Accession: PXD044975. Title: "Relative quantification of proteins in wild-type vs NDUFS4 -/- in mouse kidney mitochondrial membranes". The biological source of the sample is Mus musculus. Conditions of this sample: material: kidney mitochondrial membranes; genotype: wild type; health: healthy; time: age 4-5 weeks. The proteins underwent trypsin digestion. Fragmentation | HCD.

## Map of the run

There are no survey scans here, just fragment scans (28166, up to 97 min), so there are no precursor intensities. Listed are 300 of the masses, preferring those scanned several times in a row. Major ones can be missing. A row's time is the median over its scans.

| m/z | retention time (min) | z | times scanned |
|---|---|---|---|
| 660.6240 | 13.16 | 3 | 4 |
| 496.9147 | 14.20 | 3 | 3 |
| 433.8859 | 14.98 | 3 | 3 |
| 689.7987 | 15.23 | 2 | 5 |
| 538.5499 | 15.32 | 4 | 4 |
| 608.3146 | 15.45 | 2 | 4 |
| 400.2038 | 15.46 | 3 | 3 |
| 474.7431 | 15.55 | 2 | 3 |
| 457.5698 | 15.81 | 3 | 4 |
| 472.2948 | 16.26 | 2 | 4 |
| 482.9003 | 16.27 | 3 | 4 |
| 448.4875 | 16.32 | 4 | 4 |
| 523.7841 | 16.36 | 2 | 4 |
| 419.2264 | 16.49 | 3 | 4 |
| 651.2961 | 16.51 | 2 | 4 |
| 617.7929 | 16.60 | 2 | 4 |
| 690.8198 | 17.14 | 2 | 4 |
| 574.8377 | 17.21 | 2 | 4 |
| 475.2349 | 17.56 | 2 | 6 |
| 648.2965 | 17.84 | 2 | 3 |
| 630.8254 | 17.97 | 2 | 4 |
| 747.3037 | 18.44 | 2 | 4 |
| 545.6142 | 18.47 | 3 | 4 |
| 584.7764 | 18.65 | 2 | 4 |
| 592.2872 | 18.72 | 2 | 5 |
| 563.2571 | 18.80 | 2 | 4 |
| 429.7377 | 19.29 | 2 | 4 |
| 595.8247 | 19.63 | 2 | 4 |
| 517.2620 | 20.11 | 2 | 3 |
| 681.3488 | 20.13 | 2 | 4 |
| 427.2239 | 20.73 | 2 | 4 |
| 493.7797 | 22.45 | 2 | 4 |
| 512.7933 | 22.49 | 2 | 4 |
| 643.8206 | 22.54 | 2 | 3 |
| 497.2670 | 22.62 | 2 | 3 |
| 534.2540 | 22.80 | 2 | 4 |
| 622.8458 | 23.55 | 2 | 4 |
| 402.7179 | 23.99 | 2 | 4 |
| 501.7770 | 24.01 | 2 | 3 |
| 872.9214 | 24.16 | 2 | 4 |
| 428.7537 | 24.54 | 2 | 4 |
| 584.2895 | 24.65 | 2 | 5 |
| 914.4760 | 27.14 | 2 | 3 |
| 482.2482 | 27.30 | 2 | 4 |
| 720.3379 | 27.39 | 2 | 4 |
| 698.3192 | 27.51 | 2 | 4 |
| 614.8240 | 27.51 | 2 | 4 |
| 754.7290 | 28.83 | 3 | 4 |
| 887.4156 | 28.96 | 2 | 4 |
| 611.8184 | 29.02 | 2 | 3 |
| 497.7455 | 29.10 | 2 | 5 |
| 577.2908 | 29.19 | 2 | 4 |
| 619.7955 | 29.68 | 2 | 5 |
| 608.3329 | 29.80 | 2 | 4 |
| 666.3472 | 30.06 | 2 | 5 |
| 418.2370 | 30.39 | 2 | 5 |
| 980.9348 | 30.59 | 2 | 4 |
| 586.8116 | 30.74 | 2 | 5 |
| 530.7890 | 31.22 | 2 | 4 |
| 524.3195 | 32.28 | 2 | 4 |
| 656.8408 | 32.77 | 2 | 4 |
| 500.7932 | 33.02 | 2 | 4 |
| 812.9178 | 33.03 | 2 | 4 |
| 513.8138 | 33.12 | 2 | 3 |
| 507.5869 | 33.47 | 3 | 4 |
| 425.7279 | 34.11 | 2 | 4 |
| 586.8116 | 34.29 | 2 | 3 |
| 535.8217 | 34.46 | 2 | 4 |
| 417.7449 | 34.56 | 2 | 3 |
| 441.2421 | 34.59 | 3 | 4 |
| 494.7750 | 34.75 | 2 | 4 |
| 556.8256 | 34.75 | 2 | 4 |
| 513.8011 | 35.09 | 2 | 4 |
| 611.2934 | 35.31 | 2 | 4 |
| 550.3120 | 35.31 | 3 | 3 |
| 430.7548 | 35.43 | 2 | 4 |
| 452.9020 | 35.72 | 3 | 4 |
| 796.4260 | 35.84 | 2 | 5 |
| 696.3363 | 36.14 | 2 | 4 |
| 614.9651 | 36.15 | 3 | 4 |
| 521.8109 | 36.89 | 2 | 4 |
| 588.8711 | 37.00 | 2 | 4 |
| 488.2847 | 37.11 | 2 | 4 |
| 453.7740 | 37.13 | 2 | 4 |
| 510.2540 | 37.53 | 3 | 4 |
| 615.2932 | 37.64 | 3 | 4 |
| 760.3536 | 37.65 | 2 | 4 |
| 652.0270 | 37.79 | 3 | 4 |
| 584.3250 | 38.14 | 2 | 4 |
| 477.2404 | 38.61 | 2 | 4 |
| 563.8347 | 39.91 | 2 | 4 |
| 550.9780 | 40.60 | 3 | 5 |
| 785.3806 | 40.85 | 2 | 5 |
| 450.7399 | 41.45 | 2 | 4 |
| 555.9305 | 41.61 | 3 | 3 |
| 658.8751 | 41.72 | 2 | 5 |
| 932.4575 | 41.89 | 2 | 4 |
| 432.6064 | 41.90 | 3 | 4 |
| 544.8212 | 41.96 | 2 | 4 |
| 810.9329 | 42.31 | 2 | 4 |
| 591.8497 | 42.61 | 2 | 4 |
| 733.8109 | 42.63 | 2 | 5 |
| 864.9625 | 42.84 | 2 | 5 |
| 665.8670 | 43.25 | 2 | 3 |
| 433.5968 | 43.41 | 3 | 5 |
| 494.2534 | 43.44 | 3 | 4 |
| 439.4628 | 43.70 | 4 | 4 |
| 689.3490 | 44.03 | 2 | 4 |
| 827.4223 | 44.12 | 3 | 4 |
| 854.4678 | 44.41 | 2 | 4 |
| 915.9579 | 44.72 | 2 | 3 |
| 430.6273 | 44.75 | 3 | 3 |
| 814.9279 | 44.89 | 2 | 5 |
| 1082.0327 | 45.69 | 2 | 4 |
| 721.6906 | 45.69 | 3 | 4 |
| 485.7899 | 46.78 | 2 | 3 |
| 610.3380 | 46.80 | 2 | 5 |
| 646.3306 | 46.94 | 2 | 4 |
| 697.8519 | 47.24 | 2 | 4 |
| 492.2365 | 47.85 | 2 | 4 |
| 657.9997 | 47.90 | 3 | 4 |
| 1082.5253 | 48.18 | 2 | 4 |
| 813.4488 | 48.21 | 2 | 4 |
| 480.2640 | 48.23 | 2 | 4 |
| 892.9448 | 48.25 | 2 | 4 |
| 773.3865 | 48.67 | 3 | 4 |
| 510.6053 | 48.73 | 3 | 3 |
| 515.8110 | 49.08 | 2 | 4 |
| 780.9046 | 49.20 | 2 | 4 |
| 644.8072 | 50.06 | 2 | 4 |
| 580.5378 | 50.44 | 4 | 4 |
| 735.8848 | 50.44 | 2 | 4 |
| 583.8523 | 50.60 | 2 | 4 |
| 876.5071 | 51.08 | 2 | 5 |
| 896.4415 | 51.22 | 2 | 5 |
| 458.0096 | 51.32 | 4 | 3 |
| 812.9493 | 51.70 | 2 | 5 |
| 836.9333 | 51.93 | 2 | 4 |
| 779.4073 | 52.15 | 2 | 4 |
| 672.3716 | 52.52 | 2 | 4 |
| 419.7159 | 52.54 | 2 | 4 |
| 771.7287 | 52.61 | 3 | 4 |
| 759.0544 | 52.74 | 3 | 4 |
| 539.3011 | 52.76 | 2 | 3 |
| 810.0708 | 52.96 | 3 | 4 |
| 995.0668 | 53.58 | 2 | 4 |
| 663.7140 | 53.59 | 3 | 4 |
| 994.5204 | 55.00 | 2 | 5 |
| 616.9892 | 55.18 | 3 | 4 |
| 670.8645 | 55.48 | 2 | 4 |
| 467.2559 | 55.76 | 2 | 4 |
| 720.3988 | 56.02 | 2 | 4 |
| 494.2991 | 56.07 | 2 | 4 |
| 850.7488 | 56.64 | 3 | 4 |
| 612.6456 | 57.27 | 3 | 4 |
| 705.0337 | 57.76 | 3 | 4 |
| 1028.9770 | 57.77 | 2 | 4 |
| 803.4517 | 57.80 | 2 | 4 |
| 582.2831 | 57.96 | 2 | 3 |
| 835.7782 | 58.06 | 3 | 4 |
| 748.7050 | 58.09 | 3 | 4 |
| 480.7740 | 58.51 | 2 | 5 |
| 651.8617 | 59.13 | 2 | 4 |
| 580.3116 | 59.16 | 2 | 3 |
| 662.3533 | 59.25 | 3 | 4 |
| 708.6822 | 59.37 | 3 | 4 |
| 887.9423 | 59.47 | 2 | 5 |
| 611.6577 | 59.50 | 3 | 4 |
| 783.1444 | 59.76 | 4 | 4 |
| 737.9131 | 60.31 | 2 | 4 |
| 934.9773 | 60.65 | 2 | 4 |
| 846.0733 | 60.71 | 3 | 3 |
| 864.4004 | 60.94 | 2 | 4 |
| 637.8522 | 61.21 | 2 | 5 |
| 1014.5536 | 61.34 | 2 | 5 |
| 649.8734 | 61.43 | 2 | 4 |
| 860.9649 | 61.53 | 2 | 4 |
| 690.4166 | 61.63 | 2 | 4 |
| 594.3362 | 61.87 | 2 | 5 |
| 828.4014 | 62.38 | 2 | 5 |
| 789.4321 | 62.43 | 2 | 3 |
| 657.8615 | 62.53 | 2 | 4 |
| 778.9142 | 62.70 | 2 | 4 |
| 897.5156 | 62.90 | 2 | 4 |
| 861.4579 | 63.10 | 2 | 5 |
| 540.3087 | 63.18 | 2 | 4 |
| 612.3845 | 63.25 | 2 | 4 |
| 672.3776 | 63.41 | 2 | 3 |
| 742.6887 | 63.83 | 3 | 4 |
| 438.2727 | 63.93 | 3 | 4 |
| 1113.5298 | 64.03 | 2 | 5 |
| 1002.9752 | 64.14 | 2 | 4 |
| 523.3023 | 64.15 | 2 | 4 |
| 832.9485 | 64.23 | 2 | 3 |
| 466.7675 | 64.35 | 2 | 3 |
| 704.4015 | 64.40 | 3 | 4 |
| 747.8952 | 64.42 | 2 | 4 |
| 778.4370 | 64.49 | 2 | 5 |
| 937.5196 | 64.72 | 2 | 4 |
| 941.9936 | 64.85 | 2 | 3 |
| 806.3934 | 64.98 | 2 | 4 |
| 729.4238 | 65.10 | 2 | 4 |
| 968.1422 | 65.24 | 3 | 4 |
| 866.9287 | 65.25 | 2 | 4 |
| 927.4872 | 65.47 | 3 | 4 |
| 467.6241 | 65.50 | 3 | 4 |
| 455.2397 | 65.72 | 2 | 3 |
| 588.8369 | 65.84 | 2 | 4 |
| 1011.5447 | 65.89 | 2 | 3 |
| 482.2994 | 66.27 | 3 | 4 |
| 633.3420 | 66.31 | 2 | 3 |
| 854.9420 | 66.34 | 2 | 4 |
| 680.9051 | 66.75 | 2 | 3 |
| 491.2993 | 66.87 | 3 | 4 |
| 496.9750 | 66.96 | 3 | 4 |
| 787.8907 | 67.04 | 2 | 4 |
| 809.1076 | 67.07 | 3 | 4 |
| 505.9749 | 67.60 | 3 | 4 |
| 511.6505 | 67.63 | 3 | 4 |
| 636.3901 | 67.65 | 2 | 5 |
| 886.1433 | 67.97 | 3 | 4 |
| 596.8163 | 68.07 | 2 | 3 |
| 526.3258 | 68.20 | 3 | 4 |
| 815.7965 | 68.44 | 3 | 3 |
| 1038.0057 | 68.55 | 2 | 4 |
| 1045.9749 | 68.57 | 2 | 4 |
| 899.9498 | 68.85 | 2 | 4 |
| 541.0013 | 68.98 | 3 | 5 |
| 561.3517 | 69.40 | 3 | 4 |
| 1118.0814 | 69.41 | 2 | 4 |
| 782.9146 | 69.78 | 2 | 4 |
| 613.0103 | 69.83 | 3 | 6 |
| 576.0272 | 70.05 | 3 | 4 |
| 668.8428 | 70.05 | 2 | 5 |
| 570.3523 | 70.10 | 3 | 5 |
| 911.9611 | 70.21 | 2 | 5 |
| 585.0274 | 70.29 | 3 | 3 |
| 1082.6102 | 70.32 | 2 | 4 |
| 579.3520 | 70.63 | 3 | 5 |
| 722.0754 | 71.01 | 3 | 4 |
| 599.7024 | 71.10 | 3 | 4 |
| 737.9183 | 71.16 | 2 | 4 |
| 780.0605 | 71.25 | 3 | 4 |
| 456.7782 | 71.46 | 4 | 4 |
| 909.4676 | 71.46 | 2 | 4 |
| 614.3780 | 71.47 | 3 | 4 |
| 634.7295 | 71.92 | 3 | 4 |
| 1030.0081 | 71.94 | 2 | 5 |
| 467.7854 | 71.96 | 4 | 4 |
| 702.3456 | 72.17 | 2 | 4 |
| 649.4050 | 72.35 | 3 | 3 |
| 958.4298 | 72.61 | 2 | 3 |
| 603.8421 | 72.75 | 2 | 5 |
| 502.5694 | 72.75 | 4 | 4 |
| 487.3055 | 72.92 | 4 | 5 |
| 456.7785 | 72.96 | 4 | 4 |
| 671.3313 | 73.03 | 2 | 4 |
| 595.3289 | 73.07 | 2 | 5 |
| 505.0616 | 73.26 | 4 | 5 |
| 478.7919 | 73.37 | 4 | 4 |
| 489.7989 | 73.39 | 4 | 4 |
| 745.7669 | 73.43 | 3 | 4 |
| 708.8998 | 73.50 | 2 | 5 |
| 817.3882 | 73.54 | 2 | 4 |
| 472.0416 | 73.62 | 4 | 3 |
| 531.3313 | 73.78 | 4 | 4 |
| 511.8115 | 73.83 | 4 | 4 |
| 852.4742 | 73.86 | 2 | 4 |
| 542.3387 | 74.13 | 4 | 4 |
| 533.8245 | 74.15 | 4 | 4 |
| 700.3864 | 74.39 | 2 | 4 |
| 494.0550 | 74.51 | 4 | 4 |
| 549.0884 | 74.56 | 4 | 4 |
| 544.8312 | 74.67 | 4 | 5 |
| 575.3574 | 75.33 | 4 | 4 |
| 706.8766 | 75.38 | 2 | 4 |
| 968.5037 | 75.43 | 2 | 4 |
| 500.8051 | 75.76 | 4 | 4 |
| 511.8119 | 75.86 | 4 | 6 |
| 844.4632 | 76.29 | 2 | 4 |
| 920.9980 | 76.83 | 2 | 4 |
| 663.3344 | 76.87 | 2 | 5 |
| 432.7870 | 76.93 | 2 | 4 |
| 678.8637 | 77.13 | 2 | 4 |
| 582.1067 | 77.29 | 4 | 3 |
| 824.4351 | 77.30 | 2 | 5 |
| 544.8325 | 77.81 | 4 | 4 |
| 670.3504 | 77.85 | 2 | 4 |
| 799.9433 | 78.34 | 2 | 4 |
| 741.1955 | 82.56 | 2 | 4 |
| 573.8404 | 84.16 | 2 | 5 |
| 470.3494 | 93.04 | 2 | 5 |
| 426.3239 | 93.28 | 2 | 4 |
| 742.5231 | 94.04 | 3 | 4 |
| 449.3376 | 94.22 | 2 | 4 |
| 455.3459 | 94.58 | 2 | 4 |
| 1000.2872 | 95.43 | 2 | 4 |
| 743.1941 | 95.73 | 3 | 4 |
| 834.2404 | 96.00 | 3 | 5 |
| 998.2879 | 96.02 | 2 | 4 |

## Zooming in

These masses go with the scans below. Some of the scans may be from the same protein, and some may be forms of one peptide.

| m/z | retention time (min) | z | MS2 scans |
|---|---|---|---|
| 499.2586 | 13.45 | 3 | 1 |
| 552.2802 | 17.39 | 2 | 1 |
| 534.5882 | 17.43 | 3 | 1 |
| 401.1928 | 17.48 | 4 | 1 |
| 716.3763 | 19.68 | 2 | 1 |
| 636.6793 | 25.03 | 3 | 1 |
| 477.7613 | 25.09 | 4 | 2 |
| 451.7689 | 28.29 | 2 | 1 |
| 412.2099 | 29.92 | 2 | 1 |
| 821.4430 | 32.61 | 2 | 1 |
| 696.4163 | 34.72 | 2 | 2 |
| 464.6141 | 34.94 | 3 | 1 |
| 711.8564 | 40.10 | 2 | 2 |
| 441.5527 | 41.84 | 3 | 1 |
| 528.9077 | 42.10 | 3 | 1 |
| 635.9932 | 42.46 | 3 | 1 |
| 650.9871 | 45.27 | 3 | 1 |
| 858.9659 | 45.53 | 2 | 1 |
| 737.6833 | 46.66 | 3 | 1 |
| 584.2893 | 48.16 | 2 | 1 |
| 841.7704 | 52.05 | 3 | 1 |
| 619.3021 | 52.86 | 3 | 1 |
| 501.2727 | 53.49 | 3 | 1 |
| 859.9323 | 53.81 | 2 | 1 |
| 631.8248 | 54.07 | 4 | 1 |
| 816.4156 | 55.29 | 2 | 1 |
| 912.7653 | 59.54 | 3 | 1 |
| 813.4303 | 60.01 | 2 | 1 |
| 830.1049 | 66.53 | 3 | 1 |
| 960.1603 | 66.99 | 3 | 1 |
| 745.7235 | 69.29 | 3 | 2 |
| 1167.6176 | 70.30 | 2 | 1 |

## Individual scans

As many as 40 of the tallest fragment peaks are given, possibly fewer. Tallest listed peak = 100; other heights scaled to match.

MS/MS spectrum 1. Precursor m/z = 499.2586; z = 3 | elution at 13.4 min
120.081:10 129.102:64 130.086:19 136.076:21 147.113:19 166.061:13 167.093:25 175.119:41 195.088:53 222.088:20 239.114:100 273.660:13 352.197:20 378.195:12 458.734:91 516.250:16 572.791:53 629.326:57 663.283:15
Proposed sequence: THILDGSPENTRR
How sure: near certain
From: Peroxisomal acyl-coenzyme A oxidase 1 (Acox1, Q9R0H0)
Fragment matches:
b2: 239.114
y8++: 458.734
y11++: 629.326
y10++: 572.791
y1: 175.119
b3: 352.197
y9++: 516.250
y4++: 273.660
y6-NH3++: 378.195

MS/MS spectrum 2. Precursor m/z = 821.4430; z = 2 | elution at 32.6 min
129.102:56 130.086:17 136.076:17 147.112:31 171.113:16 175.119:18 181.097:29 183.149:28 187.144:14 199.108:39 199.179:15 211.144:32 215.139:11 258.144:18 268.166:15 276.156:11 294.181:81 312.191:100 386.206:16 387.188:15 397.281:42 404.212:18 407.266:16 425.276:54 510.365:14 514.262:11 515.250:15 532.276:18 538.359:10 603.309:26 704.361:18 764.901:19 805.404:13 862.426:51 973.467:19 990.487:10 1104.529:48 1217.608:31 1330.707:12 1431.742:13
Proposed sequence: IPTLLNQGTTAQQEK
How sure: near certain
From: Peroxisomal acyl-coenzyme A oxidase 1 (Acox1, Q9R0H0)
Fragment matches:
b3: 312.191
b3-H2O: 294.181
y1-H2O: 129.102
b4: 425.276
y8: 862.426
y10: 1104.529
a4: 397.281
int PT: 199.108
b2: 211.144
y11: 1217.608
y1: 147.112
int PT-H2O: 181.097
a2: 183.149
y5: 603.309
y9-NH3: 973.467
y14++: 764.901
y3: 404.212
y2-H2O: 258.144
y6: 704.361
y4: 532.276
y1-NH3: 130.086
b4-H2O: 407.266
y3-H2O: 386.206
int PT-CO: 171.113
y3-NH3: 387.188
y4-NH3: 515.250
a5: 510.365
int TL-CO: 187.144
y13: 1431.742
y7: 805.404
y12: 1330.707
y2: 276.156
int TL: 215.139
y4-H2O: 514.262
b5: 538.359
y9: 990.487

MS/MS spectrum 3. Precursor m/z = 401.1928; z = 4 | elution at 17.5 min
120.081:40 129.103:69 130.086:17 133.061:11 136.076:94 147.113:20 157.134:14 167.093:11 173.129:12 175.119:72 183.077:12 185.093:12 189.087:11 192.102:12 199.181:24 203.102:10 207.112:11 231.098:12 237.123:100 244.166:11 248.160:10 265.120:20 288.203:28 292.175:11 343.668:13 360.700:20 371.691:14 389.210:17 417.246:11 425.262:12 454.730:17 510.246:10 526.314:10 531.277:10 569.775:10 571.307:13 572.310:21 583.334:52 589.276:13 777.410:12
Proposed sequence: TYAQTEMGHGTHLR
How sure: near certain
From: Peroxisomal acyl-coenzyme A oxidase 1 (Acox1, Q9R0H0)
Fragment matches:
a2: 237.123
imm. Y: 136.076
y1: 175.119
y5: 583.334
y2: 288.203
b2: 265.120
y6++: 360.700
y7++: 389.210
y8++: 454.730
y3: 425.262
y7: 777.410
int TE: 231.098
y5++: 292.175
y10++: 569.775
y4: 526.314
y9-H2O++: 510.246
int TE-CO: 203.102

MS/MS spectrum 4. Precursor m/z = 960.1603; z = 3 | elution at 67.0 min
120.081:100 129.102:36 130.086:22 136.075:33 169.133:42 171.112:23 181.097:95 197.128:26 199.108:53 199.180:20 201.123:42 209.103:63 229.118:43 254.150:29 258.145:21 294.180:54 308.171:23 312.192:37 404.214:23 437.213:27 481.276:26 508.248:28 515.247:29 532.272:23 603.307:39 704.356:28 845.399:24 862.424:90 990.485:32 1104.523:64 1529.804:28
Against scan 2, the neutral mass is about 1236.59 Da heavier. Shared peaks include scan 2's y3, y4, y5, y6, y8, y9 and y10.
Proposed sequence: VEPVGLNYSMFIPTLLNQGTTAQQEK
How sure: very likely
From: Peroxisomal acyl-coenzyme A oxidase 1 (Acox1, Q9R0H0)
Fragment matches:
imm. F: 120.081
int PT-H2O: 181.097
y8: 862.424
y10: 1104.523
int IPT-H2O: 294.180
int PT: 199.108
b2: 229.118
a2: 201.123
int PV-CO: 169.133
y5: 603.307
int IPT: 312.192
y1-H2O: 129.102
imm. Y: 136.075
y9: 990.485
int PVG: 254.150
y4-NH3: 515.247
y6: 704.356
int PV: 197.128
int PVGLN: 481.276
y8-NH3: 845.399
y4: 532.272
int GL: 171.112
y3: 404.214
y1-NH3: 130.086
y2-H2O: 258.145

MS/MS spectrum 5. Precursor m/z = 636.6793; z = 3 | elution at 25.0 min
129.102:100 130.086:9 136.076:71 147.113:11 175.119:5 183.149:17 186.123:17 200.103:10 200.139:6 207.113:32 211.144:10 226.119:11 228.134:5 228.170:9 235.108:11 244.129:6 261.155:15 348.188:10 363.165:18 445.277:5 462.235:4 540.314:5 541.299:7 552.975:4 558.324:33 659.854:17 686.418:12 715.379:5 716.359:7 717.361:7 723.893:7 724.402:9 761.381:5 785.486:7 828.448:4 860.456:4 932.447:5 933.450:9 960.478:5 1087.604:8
Proposed sequence: YAQVKPDGTYVKPLSNK
How sure: near certain
From: Peroxisomal acyl-coenzyme A oxidase 1 (Acox1, Q9R0H0)
Fragment matches:
y1-H2O: 129.102
imm. Y: 136.076
y5: 558.324
a2: 207.113
b3: 363.165
y12++: 659.854
int PL-CO: 183.149
y2: 261.155
y6: 686.418
y1: 147.113
b2: 235.108
int PL: 211.144
y3: 348.188
int AQ: 200.103
y1-NH3: 130.086
int VK: 228.170
y7: 785.486
y5-NH3: 541.299
y2-NH3: 244.129
int QV-CO: 200.139
b9: 960.478
int QV: 228.134
y5-H2O: 540.314
b13-H2O++: 715.379
b4: 462.235

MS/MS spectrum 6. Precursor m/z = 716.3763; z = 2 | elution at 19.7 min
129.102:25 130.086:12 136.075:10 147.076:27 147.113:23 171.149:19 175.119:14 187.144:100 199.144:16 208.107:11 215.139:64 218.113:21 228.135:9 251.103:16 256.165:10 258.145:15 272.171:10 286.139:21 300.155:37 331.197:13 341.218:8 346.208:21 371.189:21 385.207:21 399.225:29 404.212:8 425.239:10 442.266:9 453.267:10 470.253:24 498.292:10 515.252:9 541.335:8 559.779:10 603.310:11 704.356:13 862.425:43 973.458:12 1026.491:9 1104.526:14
Against scan 2, this peptide measures about 210.13 Da lighter. Recurring here: that scan's y1, y3, y5, y6, y8 and y10. Shifted by that mass: that scan's b4 to 215.139 (b2 here).
Proposed sequence: TLLNQGTTAQQEK
How sure: near certain
From: Peroxisomal acyl-coenzyme A oxidase 1 (Acox1, Q9R0H0)
Fragment matches:
a2: 187.144
b2: 215.139
y8: 862.425
y1-H2O: 129.102
y1: 147.113
y2-H2O: 258.145
y10: 1104.526
y6: 704.356
y1-NH3: 130.086
y9-NH3: 973.458
y5: 603.310
b4-NH3: 425.239
b4: 442.266
int LN: 228.135
y3: 404.212
int LLN: 341.218

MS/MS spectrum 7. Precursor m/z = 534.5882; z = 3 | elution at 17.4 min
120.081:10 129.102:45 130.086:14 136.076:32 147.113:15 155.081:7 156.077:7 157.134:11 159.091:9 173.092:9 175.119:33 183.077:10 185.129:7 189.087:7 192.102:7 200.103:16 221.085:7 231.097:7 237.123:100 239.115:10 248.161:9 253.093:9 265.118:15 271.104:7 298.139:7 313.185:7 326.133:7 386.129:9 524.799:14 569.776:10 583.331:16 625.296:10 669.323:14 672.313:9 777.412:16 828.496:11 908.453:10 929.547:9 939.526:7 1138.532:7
Same neutral mass as scan 3, at another charge and at about the same time. Recurring here: scan 3's b2, y1, y5, y7 and y10++.
Proposed sequence: TYAQTEMGHGTHLR
How sure: very likely
From: Peroxisomal acyl-coenzyme A oxidase 1 (Acox1, Q9R0H0)
Fragment matches:
a2: 237.123
y1: 175.119
imm. Y: 136.076
y7: 777.412
int AQ: 200.103
y5: 583.331
b2: 265.118
y12++: 669.323
y11-NH3++: 625.296
y10++: 569.776
y8: 908.453
int TH: 239.115
int TE: 231.097

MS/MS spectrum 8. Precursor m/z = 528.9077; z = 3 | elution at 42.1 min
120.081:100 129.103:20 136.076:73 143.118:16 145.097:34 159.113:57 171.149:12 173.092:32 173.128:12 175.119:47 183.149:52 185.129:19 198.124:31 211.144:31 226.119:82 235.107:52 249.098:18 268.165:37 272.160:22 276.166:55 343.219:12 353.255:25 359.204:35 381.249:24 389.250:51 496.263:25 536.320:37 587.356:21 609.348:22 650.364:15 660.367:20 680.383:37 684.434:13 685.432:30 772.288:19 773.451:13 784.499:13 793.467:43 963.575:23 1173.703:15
Proposed sequence: DFQHEDYNFLTR
How sure: near certain
From: Peroxisomal acyl-coenzyme A oxidase 1 (Acox1, Q9R0H0)
Fragment matches:
imm. F: 120.081
imm. Y: 136.076
y2: 276.166
a2: 235.107
y3: 389.250
y1: 175.119
y4: 536.320
b6: 772.288
y5: 650.364

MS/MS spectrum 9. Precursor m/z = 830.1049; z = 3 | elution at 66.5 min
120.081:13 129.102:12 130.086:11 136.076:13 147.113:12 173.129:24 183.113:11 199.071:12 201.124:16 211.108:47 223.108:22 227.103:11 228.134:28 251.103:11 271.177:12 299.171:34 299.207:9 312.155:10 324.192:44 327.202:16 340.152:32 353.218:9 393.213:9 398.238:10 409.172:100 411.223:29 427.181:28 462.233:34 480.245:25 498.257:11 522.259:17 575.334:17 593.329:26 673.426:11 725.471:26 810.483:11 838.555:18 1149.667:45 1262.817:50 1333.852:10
Proposed sequence: IN[Ammonia-loss]ESIGQGDLSELPELHALTAGLK
How sure: long shot
From: Peroxisomal acyl-coenzyme A oxidase 1 (Acox1, Q9R0H0), if the peptide is right
Fragment matches:
b4-H2O: 409.172
b2: 211.108
y11: 1149.667
int IGQ: 299.171
b3: 340.152
b4: 427.181
b5-H2O: 522.259
y11++: 575.334
y1: 147.113
y1-H2O: 129.102
a2: 183.113
y8: 810.483
y1-NH3: 130.086
y7: 673.426
a3: 312.155
y3-H2O: 299.207

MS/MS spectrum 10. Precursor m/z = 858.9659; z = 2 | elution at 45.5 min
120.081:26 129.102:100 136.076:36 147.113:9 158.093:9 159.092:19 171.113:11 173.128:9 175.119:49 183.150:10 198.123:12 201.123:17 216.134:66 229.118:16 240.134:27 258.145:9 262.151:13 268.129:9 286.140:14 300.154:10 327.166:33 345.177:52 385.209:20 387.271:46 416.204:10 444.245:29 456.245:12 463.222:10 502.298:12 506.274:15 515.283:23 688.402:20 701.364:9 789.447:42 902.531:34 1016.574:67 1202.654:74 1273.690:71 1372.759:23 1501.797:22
Proposed sequence: SKEVAWNLTSVDLVR
How sure: near certain
From: Peroxisomal acyl-coenzyme A oxidase 1 (Acox1, Q9R0H0)
Fragment matches:
y10: 1202.654
y11: 1273.690
y9: 1016.574
b2: 216.134
b3: 345.177
y1: 175.119
y3: 387.271
y7: 789.447
y8: 902.531
b3-H2O: 327.166
b4: 444.245
int KE-H2O: 240.134
y12: 1372.759
b5: 515.283
y13: 1501.797
y6: 688.402
imm. W: 159.092
int EV-CO: 201.123
int EV: 229.118
y4: 502.298
b2-H2O: 198.123
int VA: 171.113
int EVA: 300.154
int KE: 258.145
b6: 701.364
y1-NH3: 158.093

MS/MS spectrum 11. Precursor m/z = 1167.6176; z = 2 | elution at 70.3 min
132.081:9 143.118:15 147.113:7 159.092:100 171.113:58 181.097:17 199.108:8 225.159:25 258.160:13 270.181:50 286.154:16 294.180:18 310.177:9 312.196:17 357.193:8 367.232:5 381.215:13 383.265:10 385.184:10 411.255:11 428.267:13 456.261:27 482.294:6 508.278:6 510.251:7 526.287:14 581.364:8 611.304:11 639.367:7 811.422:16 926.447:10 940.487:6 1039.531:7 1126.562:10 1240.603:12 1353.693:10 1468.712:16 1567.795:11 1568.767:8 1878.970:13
Proposed sequence: VAVWPTLVDINSLDSLTEAYK
How sure: near certain
From: Peroxisomal acyl-coenzyme A oxidase 1 (Acox1, Q9R0H0)
Fragment matches:
imm. W: 159.092
b2: 171.113
b3: 270.181
b4: 456.261
int PT-H2O: 181.097
int VW: 286.154
y7: 811.422
y13: 1468.712
a2: 143.118
int PTLVD: 526.287
y3: 381.215
a4: 428.267
int VW-CO: 258.160
y17: 1878.970
y11: 1240.603
y14: 1567.795
y5: 611.304
int WPT: 385.184
y10: 1126.562
y8: 926.447
y12: 1353.693
y2: 310.177
int AVW: 357.193
int PT: 199.108
y9: 1039.531
y4: 510.251
int PTLVDI: 639.367
y1: 147.113

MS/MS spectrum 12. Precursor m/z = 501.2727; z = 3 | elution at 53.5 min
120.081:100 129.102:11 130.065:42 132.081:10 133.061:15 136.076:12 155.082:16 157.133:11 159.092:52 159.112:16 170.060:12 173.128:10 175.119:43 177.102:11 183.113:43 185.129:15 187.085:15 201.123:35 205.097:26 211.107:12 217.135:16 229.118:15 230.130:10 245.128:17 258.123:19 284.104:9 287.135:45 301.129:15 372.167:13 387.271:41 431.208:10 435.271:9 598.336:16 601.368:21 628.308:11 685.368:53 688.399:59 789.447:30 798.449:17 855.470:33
Against scan 10, the neutral mass is about 215.12 Da lighter. Shared peaks include scan 10's y1, y3, y6 and y7. Shifted by that mass: scan 10's b4 to 229.118 (b2 here).
Proposed sequence: EVAWNLTSVDLVR
How sure: near certain
From: Peroxisomal acyl-coenzyme A oxidase 1 (Acox1, Q9R0H0)
Fragment matches:
y6: 688.399
imm. W: 159.092
y1: 175.119
y3: 387.271
a2: 201.123
y7: 789.447
y5: 601.368
b2: 229.118
int AWN: 372.167
b2-H2O: 211.107

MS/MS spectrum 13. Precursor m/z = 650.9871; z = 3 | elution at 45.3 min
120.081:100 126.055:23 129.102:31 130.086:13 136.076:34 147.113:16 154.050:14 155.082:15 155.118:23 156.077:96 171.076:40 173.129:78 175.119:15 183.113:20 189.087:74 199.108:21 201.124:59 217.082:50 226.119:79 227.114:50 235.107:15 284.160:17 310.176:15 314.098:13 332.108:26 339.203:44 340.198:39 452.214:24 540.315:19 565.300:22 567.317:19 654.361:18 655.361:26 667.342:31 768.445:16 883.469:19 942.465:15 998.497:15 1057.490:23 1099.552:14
Proposed sequence: SEPEPQILDFQTQQYK
How sure: very likely
From: Peroxisomal acyl-coenzyme A oxidase 1 (Acox1, Q9R0H0)
Fragment matches:
imm. F: 120.081
a2: 189.087
b2: 217.082
int PQI: 339.203
imm. Y: 136.076
y1-H2O: 129.102
y5: 667.342
int PEPQ: 452.214
y8: 1057.490
int PEPQI: 565.300
int PQILD: 567.317
y1: 147.113
y2: 310.176
y7: 942.465
y1-NH3: 130.086

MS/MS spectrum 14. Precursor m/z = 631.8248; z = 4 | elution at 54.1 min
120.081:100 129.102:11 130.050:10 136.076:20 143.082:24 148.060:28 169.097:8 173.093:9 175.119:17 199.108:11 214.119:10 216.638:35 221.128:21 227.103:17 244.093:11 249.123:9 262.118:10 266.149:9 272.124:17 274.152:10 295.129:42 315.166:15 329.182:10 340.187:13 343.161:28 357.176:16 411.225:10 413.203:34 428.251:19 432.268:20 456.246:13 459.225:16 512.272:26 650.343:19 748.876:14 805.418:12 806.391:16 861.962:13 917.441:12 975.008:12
Proposed sequence: AAATFNPELITHILDGSPEN[Deamidated]TRR
How sure: near certain
From: Peroxisomal acyl-coenzyme A oxidase 1 (Acox1, Q9R0H0)
Fragment matches:
imm. F: 120.081
y3++: 216.638
b2: 143.082
int TF-CO: 221.128
y3: 432.268
y17+++: 650.343
y1: 175.119
int PE: 227.103
y8++: 459.225
b4: 315.166
y13++: 748.876
y15++: 861.962
int PEL: 340.187
y17++: 975.008
y8: 917.441
y14++: 805.418
int PE-CO: 199.108
int FN: 262.118
b3: 214.119
y4++: 274.152
int TF: 249.123
int AT: 173.093

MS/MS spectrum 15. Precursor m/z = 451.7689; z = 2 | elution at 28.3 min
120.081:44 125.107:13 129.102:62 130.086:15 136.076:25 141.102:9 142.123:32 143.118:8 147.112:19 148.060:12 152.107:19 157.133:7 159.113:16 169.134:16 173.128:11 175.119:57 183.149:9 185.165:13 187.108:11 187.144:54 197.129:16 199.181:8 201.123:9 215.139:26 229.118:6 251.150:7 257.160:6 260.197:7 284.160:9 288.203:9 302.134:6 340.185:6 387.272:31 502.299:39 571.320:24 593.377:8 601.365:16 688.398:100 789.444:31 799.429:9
Relative to scan 12, the neutral mass is about 599.27 Da lighter. Recurring here: scan 12's y1, y3, y5, y6 and y7.
Proposed sequence: LTSVDLVR
How sure: near certain
From: Peroxisomal acyl-coenzyme A oxidase 1 (Acox1, Q9R0H0)
Fragment matches:
y6: 688.398
y1: 175.119
a2: 187.144
y4: 502.299
y3: 387.272
y7: 789.444
b2: 215.139
int SV-CO: 159.113
b2-H2O: 197.129
y5: 601.365
int SV: 187.108
int DL-CO: 201.123
b3-H2O: 284.160
y2-NH3: 257.160
int DL: 229.118
int SVD: 302.134

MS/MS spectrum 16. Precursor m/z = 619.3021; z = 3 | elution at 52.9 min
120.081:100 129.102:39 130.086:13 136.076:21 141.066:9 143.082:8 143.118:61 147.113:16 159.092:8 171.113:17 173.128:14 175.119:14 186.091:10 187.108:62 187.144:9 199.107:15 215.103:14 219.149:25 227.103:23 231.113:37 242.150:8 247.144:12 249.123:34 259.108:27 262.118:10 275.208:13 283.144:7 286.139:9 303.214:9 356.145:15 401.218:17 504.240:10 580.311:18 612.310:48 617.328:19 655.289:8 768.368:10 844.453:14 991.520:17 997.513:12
Proposed sequence: EFGIADPEEIM[Oxidation]WFKK
How sure: very likely
From: Peroxisomal acyl-coenzyme A oxidase 1 (Acox1, Q9R0H0)
Fragment matches:
imm. F: 120.081
y9++: 612.310
y1-H2O: 129.102
a2: 249.123
b2-H2O: 259.108
y9-CH4SO++: 580.311
y1: 147.113
int PEE: 356.145
y1-NH3: 130.086
y2: 275.208
y7: 997.513
int GIA: 242.150
imm. W: 159.092

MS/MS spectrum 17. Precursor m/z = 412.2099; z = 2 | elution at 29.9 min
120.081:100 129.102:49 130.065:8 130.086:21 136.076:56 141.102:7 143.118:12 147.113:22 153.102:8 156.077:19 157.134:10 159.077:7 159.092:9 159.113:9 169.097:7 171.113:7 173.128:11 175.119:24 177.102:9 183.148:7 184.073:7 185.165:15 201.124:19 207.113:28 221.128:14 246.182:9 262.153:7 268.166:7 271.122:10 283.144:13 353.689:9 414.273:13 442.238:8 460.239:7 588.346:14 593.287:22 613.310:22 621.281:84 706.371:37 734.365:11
Proposed sequence: MREFGIA
How sure: long shot
From: Peroxisomal acyl-coenzyme A oxidase 1 (Acox1, Q9R0H0), if the peptide is right
Fragment matches:
imm. F: 120.081
b5: 621.281
a6: 706.371
a5: 593.287
b6: 734.365
b2-NH3: 271.122

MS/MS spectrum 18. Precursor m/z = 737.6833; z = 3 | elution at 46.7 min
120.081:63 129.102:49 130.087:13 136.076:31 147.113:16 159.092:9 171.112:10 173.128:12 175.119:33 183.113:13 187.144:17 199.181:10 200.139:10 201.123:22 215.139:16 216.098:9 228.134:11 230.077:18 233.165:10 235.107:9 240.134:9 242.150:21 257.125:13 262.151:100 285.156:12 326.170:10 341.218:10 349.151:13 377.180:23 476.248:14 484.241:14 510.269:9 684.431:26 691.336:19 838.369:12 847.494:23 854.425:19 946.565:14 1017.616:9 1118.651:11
Proposed sequence: GGDFLEGNIITGAQM[Oxidation]SQVN[Deamidated]SR
How sure: very likely
From: Peroxisomal acyl-coenzyme A oxidase 1 (Acox1, Q9R0H0)
Fragment matches:
y2: 262.151
imm. F: 120.081
y1: 175.119
y3: 377.180
y6: 691.336
b3: 230.077
y4: 476.248
int GAQ: 257.125
int GNI: 285.156
y7: 838.369
int NII: 341.218

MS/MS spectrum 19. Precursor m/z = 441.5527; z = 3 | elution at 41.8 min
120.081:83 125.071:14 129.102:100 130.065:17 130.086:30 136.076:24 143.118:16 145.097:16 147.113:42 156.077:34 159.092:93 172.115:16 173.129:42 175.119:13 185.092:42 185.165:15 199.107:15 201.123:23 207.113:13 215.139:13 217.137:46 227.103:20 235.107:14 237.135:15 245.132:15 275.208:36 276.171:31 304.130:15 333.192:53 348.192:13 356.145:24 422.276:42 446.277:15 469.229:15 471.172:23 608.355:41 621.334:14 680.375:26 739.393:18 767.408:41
Proposed sequence: DPEEIMWFKK
How sure: near certain
From: Peroxisomal acyl-coenzyme A oxidase 1 (Acox1, Q9R0H0)
Fragment matches:
y1-H2O: 129.102
imm. W: 159.092
imm. F: 120.081
a2: 185.092
y3: 422.276
y1: 147.113
y4: 608.355
y2: 275.208
y1-NH3: 130.086
int PEE: 356.145
b4: 471.172
y5: 739.393
int PEEI: 469.229

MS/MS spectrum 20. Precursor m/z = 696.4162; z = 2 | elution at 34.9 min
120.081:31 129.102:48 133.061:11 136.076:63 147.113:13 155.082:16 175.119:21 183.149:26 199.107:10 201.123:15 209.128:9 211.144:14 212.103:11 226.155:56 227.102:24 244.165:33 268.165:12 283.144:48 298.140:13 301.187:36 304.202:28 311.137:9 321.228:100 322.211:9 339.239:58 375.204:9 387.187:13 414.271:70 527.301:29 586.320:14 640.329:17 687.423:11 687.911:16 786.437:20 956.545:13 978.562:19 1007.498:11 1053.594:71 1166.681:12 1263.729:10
Proposed sequence: KPLPGITVGDIGPK
How sure: near certain
From: Peroxisomal acyl-coenzyme A oxidase 1 (Acox1, Q9R0H0)
Fragment matches:
b3-H2O: 321.228
y11: 1053.594
y4: 414.271
b3: 339.239
b2: 226.155
y1-H2O: 129.102
y3: 301.187
y2: 244.165
y11++: 527.301
int PL-CO: 183.149
y8: 786.437
b10: 978.562
int PG: 155.082
int TV: 201.123
int PL: 211.144
y6: 586.320
y1: 147.113
y10: 956.545
int LPG: 268.165
y12: 1166.681
y13: 1263.729
b3-NH3: 322.211
b2-NH3: 209.128

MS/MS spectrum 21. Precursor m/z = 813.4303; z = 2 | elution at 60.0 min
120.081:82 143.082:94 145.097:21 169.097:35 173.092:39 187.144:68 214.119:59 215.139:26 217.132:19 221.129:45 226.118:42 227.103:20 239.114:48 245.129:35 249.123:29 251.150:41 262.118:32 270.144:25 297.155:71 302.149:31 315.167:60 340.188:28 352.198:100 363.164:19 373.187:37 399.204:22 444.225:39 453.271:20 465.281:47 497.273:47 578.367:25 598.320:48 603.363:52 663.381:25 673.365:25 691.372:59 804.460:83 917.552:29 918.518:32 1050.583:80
Compared with scan 14, this peptide measures about 898.42 Da lighter. The peaks in common include that scan's b2, b3 and b4.
Proposed sequence: AAATFNPELITHILD
How sure: very likely
From: Peroxisomal acyl-coenzyme A oxidase 1 (Acox1, Q9R0H0)
Fragment matches:
int ITH: 352.198
b2: 143.082
imm. F: 120.081
y9: 1050.583
b4-H2O: 297.155
b4: 315.167
b3: 214.119
y5: 598.320
y4: 497.273
int LITH: 465.281
b5-H2O: 444.225
int PEL: 340.188
int PELI: 453.271
int TFN: 363.164

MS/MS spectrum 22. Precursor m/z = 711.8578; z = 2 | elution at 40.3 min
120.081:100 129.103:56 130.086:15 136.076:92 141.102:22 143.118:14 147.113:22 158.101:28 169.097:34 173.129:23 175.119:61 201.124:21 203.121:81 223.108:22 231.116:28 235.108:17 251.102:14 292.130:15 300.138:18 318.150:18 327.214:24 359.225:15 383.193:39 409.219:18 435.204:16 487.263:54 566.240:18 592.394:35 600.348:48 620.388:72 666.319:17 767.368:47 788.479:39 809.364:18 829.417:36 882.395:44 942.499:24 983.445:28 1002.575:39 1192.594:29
Proposed sequence: MVSYLNDLPSQR
How sure: near certain
From: Peroxisomal acyl-coenzyme A oxidase 1 (Acox1, Q9R0H0)
Fragment matches:
imm. Y: 136.076
a2: 203.121
y1: 175.119
y4: 487.263
y5: 600.348
y7: 829.417
y10: 1192.594
b2: 231.116
y8: 942.499
b3-H2O: 300.138
b3: 318.150

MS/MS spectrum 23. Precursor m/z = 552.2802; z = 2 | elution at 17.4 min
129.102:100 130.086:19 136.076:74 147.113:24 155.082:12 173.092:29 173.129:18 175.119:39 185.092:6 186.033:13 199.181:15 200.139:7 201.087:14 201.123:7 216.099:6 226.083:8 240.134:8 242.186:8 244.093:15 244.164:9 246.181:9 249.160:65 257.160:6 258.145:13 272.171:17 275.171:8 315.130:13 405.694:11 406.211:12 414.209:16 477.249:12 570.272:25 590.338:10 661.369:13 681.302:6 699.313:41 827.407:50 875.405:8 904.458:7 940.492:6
Proposed sequence: YIKETYMR
How sure: near certain
From: Peroxisomal acyl-coenzyme A oxidase 1 (Acox1, Q9R0H0)
Fragment matches:
imm. Y: 136.076
a2: 249.160
y6: 827.407
y5: 699.313
y1: 175.119
y4: 570.272
y6++: 414.209
int KE: 258.145
y6-NH3++: 405.694
int KE-H2O: 240.134
int IK: 242.186
y5-H2O: 681.302
y7: 940.492
Probably mixed in: AENEALAMQK, 2+, precursor 552.77. Ions: y1 147.113, b2 201.087, y2 275.171, b3 315.130, y3 406.211, y4 477.249, y5 590.338, y6 661.369, y8 904.458

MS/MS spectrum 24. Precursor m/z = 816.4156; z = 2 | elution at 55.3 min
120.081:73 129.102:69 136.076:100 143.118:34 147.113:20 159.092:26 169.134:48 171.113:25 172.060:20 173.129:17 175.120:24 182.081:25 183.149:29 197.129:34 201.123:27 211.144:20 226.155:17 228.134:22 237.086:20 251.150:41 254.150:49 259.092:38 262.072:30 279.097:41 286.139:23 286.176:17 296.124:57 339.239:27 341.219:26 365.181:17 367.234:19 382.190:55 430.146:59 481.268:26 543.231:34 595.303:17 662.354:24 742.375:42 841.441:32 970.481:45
Proposed sequence: LHMVNFVEPVGLNY
How sure: near certain
From: Peroxisomal acyl-coenzyme A oxidase 1 (Acox1, Q9R0H0)
Fragment matches:
imm. Y: 136.076
imm. F: 120.081
y2: 296.124
b3: 382.190
int PVG: 254.150
int PV-CO: 169.134
b8: 970.481
b6: 742.375
b2: 251.150
y2-NH3: 279.097
int GL-CO: 143.118
int PV: 197.129
b7: 841.441
y1: 182.081
int GL: 171.113
y6: 662.354
int LN: 228.134
int PVGL: 367.234
b5: 595.303

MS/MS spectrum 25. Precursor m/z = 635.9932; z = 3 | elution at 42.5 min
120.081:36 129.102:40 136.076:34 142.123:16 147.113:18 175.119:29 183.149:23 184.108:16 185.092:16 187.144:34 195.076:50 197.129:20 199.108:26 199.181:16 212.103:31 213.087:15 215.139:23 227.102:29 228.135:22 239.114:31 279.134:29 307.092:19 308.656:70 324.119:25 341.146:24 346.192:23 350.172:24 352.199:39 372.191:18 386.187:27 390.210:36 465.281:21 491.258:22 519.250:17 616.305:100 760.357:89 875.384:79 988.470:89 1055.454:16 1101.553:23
Proposed sequence: NPELITHILDGSPENTR
How sure: near certain
From: Peroxisomal acyl-coenzyme A oxidase 1 (Acox1, Q9R0H0)
Fragment matches:
y5: 616.305
y9: 988.470
y7: 760.357
y8: 875.384
y5++: 308.656
b2-NH3: 195.076
int ITH: 352.199
y3: 390.210
int IT-CO: 187.144
b2: 212.103
int TH: 239.114
int PE: 227.102
y1: 175.119
int PE-CO: 199.108
b3-NH3: 324.119
b3: 341.146
int IT: 215.139
y10: 1101.553
int LITH: 465.281
int IT-H2O: 197.129
y4: 519.250
a2: 184.108
int SP: 185.092

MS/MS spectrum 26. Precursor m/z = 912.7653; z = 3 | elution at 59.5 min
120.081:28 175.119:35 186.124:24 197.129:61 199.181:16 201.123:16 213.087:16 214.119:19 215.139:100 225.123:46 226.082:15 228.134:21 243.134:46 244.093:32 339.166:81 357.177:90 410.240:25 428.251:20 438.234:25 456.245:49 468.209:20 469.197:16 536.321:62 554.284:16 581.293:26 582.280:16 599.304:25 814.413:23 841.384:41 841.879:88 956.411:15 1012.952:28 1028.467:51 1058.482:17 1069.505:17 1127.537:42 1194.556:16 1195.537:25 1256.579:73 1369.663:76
Proposed sequence: EIENLILNDPDFQHEDYN[Deamidated]FLTR
How sure: very likely
From: Peroxisomal acyl-coenzyme A oxidase 1 (Acox1, Q9R0H0)
Fragment matches:
a2: 215.139
int IEN: 357.177
y13++: 841.879
int IEN-H2O: 339.166
y4: 536.321
int ILND: 456.245
b2: 243.134
b2-H2O: 225.123
y1: 175.119
int EN: 244.093
imm. F: 120.081
y16++: 1012.952
b5-H2O: 581.293
b5: 599.304
y9: 1195.537
y3-H2O++: 186.124
y6: 814.413
int NL: 228.134
b4-H2O: 468.209
y17++: 1069.505
y8: 1058.482
int DP: 213.087
b4-NH3: 469.197
b5-NH3: 582.280
int EN-H2O: 226.082
y15++: 956.411

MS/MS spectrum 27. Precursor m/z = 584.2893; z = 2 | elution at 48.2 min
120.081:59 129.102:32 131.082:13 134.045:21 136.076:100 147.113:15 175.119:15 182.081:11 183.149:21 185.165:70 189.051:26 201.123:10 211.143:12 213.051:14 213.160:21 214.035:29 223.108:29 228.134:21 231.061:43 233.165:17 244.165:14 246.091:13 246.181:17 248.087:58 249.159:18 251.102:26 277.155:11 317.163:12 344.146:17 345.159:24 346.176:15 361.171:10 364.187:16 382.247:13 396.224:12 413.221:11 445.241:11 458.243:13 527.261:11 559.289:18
Proposed sequence: LVGGMVSYLND
How sure: near certain
From: Peroxisomal acyl-coenzyme A oxidase 1 (Acox1, Q9R0H0)
Fragment matches:
imm. Y: 136.076
a2: 185.165
y2: 248.087
y2-NH3: 231.061
int VGGM: 345.159
y1: 134.045
b2: 213.160
y3-NH3: 344.146
int SYL: 364.187
int SYL-H2O: 346.176
int GGM: 246.091
b5: 458.243
y3: 361.171

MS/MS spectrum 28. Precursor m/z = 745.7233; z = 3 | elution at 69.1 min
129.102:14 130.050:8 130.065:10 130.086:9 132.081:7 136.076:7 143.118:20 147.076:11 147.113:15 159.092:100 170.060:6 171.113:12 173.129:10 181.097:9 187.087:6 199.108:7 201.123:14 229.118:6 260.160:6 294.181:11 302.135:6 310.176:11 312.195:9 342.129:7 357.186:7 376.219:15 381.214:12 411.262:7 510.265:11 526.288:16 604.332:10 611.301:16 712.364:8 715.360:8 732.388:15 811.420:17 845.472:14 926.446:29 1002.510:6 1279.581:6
Relative to scan 11, the neutral mass is about 99.07 Da lighter. Shared peaks include that scan's y1, y2, y3, y5, y7 and y8. Moved by the same mass: scan 11's b3 to 171.113 (b2 here).
Proposed sequence: AVWPTLVDINSLDSLTEAYK
How sure: very likely
From: Peroxisomal acyl-coenzyme A oxidase 1 (Acox1, Q9R0H0)
Fragment matches:
imm. W: 159.092
y8: 926.446
a2: 143.118
y7: 811.420
int PTLVD: 526.288
y5: 611.301
y1: 147.113
y1-H2O: 129.102
int SL: 201.123
y3: 381.214
b2: 171.113
int PTL-H2O: 294.181
y2-NH3++: 147.076
y2: 310.176
int SL-CO: 173.129
int PTL: 312.195
int PT-H2O: 181.097
y1-NH3: 130.086
int PTLV: 411.262
imm. Y: 136.076
int PT: 199.108
int TEA: 302.135
int DI: 229.118

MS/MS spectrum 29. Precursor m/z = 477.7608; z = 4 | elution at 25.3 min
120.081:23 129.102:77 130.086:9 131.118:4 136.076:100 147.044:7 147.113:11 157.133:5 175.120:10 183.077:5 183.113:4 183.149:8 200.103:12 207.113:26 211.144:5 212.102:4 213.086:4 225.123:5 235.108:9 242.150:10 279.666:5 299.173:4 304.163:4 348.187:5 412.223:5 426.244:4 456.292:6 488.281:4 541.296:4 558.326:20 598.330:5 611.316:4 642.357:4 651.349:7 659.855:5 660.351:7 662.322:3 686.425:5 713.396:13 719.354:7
Same neutral mass as scan 5, in a different charge state and at about the same time. The peaks in common include scan 5's b2, y1, y3, y5, y6 and y12++.
Proposed sequence: YAQVKPDGTYVKPLSNK
How sure: very likely
From: Peroxisomal acyl-coenzyme A oxidase 1 (Acox1, Q9R0H0)
Fragment matches:
imm. Y: 136.076
y1-H2O: 129.102
a2: 207.113
y5: 558.326
int AQ: 200.103
y1: 147.113
y1-NH3: 130.086
b2: 235.108
int PL-CO: 183.149
y12++ isotope: 660.351
int PLSN: 412.223
y5++: 279.666
y12++: 659.855
y6: 686.425
y3: 348.187
int PL: 211.144
y5-NH3: 541.296
int PD: 213.086
int AQV: 299.173

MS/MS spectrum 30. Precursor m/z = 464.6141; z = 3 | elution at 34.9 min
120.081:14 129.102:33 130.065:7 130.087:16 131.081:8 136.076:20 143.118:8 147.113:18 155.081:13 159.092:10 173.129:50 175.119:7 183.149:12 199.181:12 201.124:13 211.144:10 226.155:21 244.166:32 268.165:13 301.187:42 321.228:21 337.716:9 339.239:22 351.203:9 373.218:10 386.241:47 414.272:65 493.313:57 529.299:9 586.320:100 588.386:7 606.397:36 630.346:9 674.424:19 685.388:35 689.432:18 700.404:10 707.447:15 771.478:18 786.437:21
Same neutral mass as scan 20, at another charge and at about the same time. Shared peaks include that scan's b2, b3, y1, y2, y3, y4, y6 and y8.
Proposed sequence: KPLPGITVGDIGPK
How sure: near certain
From: Peroxisomal acyl-coenzyme A oxidase 1 (Acox1, Q9R0H0)
Fragment matches:
y6: 586.320
y4: 414.272
b5: 493.313
int TV-CO: 173.129
y3: 301.187
b6: 606.397
y7: 685.388
y1-H2O: 129.102
y2: 244.166
b3: 339.239
b3-H2O: 321.228
b2: 226.155
y8: 786.437
y1: 147.113
b7-H2O: 689.432
y1-NH3: 130.087
b7: 707.447
int PG: 155.081
int TV: 201.124
int LPG: 268.165
int PL-CO: 183.149
int PL: 211.144
y5: 529.299
b6-H2O: 588.386

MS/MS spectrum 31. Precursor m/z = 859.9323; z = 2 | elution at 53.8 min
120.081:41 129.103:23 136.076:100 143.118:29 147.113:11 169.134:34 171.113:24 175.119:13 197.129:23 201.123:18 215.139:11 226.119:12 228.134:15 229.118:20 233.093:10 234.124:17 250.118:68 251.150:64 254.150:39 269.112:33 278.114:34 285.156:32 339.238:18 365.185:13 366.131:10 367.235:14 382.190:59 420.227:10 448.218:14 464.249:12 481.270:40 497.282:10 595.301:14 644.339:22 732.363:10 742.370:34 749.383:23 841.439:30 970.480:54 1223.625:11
Relative to scan 24, the neutral mass is about 87.03 Da heavier. Shared peaks include scan 24's b2, b3, b5, b6, b7 and b8. Shifted by that mass: scan 24's y1 to 269.112 (y2 here), y6 to 749.383 (y7 here).
Proposed sequence: LHMVNFVEPVGLNYS
How sure: near certain
From: Peroxisomal acyl-coenzyme A oxidase 1 (Acox1, Q9R0H0)
Fragment matches:
imm. Y: 136.076
int NY-CO: 250.118
b2: 251.150
b3: 382.190
b8: 970.480
imm. F: 120.081
int PVG: 254.150
int PV-CO: 169.134
b6: 742.370
int NY: 278.114
y2: 269.112
int GLN: 285.156
b7: 841.439
int GL-CO: 143.118
int GL: 171.113
y7: 749.383
int PV: 197.129
int PVGLNY: 644.339
int VE: 229.118
int VE-CO: 201.123
int LN: 228.134
int PVGL: 367.235
b5: 595.301
int GLNY: 448.218
b11: 1223.625
y7-NH3: 732.363
y3-NH3: 366.131

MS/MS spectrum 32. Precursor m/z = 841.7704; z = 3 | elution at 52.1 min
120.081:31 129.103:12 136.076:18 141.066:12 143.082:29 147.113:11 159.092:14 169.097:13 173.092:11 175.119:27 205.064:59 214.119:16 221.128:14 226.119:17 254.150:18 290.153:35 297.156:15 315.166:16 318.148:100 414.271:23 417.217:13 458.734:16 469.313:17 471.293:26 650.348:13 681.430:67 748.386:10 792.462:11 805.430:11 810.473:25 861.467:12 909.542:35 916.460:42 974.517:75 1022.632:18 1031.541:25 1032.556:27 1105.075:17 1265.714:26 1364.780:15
Relative to scan 14, the neutral mass is about 0.98 Da lighter. The peaks in common include that scan's b2, b3, b4 and y1. Shifted by that mass, divided by the ion's charge: scan 14's y8 to 916.460, y8++ to 458.734, y13++ to 748.386, y15++ to 861.467, y17++ to 974.517.
Proposed sequence: AAATFNPELITHILDGSPENTRR
How sure: very likely
From: Peroxisomal acyl-coenzyme A oxidase 1 (Acox1, Q9R0H0)
Fragment matches:
y17++: 974.517
y8: 916.460
imm. F: 120.081
b2: 143.082
y1: 175.119
y18++: 1031.541
y19++: 1105.075
b4: 315.166
b3: 214.119
y8++: 458.734
b4-H2O: 297.156
y15++: 861.467
y13++: 748.386

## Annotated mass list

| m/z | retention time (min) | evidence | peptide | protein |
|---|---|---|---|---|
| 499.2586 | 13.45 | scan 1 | THILDGSPENTRR | Acox1 |
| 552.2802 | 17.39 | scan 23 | YIKETYMR | Acox1 |
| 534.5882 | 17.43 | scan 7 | TYAQTEMGHGTHLR | Acox1 |
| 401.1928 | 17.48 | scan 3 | TYAQTEMGHGTHLR | Acox1 |
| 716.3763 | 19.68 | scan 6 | TLLNQGTTAQQEK | Acox1 |
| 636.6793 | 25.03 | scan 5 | YAQVKPDGTYVKPLSNK | Acox1 |
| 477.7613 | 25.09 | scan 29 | YAQVKPDGTYVKPLSNK | Acox1 |
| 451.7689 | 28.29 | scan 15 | LTSVDLVR | Acox1 |
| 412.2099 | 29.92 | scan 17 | MREFGIA (only a guess) | Acox1, if the peptide is right |
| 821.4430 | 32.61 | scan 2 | IPTLLNQGTTAQQEK | Acox1 |
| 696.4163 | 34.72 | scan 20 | KPLPGITVGDIGPK | Acox1 |
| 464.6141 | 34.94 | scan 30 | KPLPGITVGDIGPK | Acox1 |
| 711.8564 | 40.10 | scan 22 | MVSYLNDLPSQR | Acox1 |
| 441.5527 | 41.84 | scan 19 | DPEEIMWFKK | Acox1 |
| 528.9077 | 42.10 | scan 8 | DFQHEDYNFLTR | Acox1 |
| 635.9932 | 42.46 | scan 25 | NPELITHILDGSPENTR | Acox1 |
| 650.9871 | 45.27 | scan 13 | SEPEPQILDFQTQQYK | Acox1 |
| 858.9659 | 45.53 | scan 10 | SKEVAWNLTSVDLVR | Acox1 |
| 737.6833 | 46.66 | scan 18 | GGDFLEGNIITGAQM[Oxidation]SQVN[Deamidated]SR | Acox1 |
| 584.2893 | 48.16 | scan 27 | LVGGMVSYLND | Acox1 |
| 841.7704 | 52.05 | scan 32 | AAATFNPELITHILDGSPENTRR | Acox1 |
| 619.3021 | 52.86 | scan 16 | EFGIADPEEIM[Oxidation]WFKK | Acox1 |
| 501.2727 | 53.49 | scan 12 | EVAWNLTSVDLVR | Acox1 |
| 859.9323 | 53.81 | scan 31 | LHMVNFVEPVGLNYS | Acox1 |
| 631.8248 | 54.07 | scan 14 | AAATFNPELITHILDGSPEN[Deamidated]TRR | Acox1 |
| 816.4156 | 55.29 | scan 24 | LHMVNFVEPVGLNY | Acox1 |
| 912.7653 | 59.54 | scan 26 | EIENLILNDPDFQHEDYN[Deamidated]FLTR | Acox1 |
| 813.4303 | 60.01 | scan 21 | AAATFNPELITHILD | Acox1 |
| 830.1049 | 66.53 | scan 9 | IN[Ammonia-loss]ESIGQGDLSELPELHALTAGLK (only a guess) | Acox1, if the peptide is right |
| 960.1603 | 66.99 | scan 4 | VEPVGLNYSMFIPTLLNQGTTAQQEK | Acox1 |
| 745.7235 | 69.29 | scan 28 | AVWPTLVDINSLDSLTEAYK | Acox1 |
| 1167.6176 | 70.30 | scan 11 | VAVWPTLVDINSLDSLTEAYK | Acox1 |

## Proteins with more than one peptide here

- Scans 1, 2, 3, 4, 5, 6, 7, 8, 10, 11, 12, 13, 14, 15, 16, 18, 19, 20, 21, 22, 23, 24, 25, 26, 27, 28, 29, 30, 31 and 32: 26 peptides of Peroxisomal acyl-coenzyme A oxidase 1 (Acox1, Q9R0H0). These scans cover residues 10-32, 35-56, 76-122, 135-148, 216-229, 256-272, 315-330, 347-354, 447-462, 468-488, 511-525 and 571-591 of its 661 residues. Scans 9 and 17 may belong here too.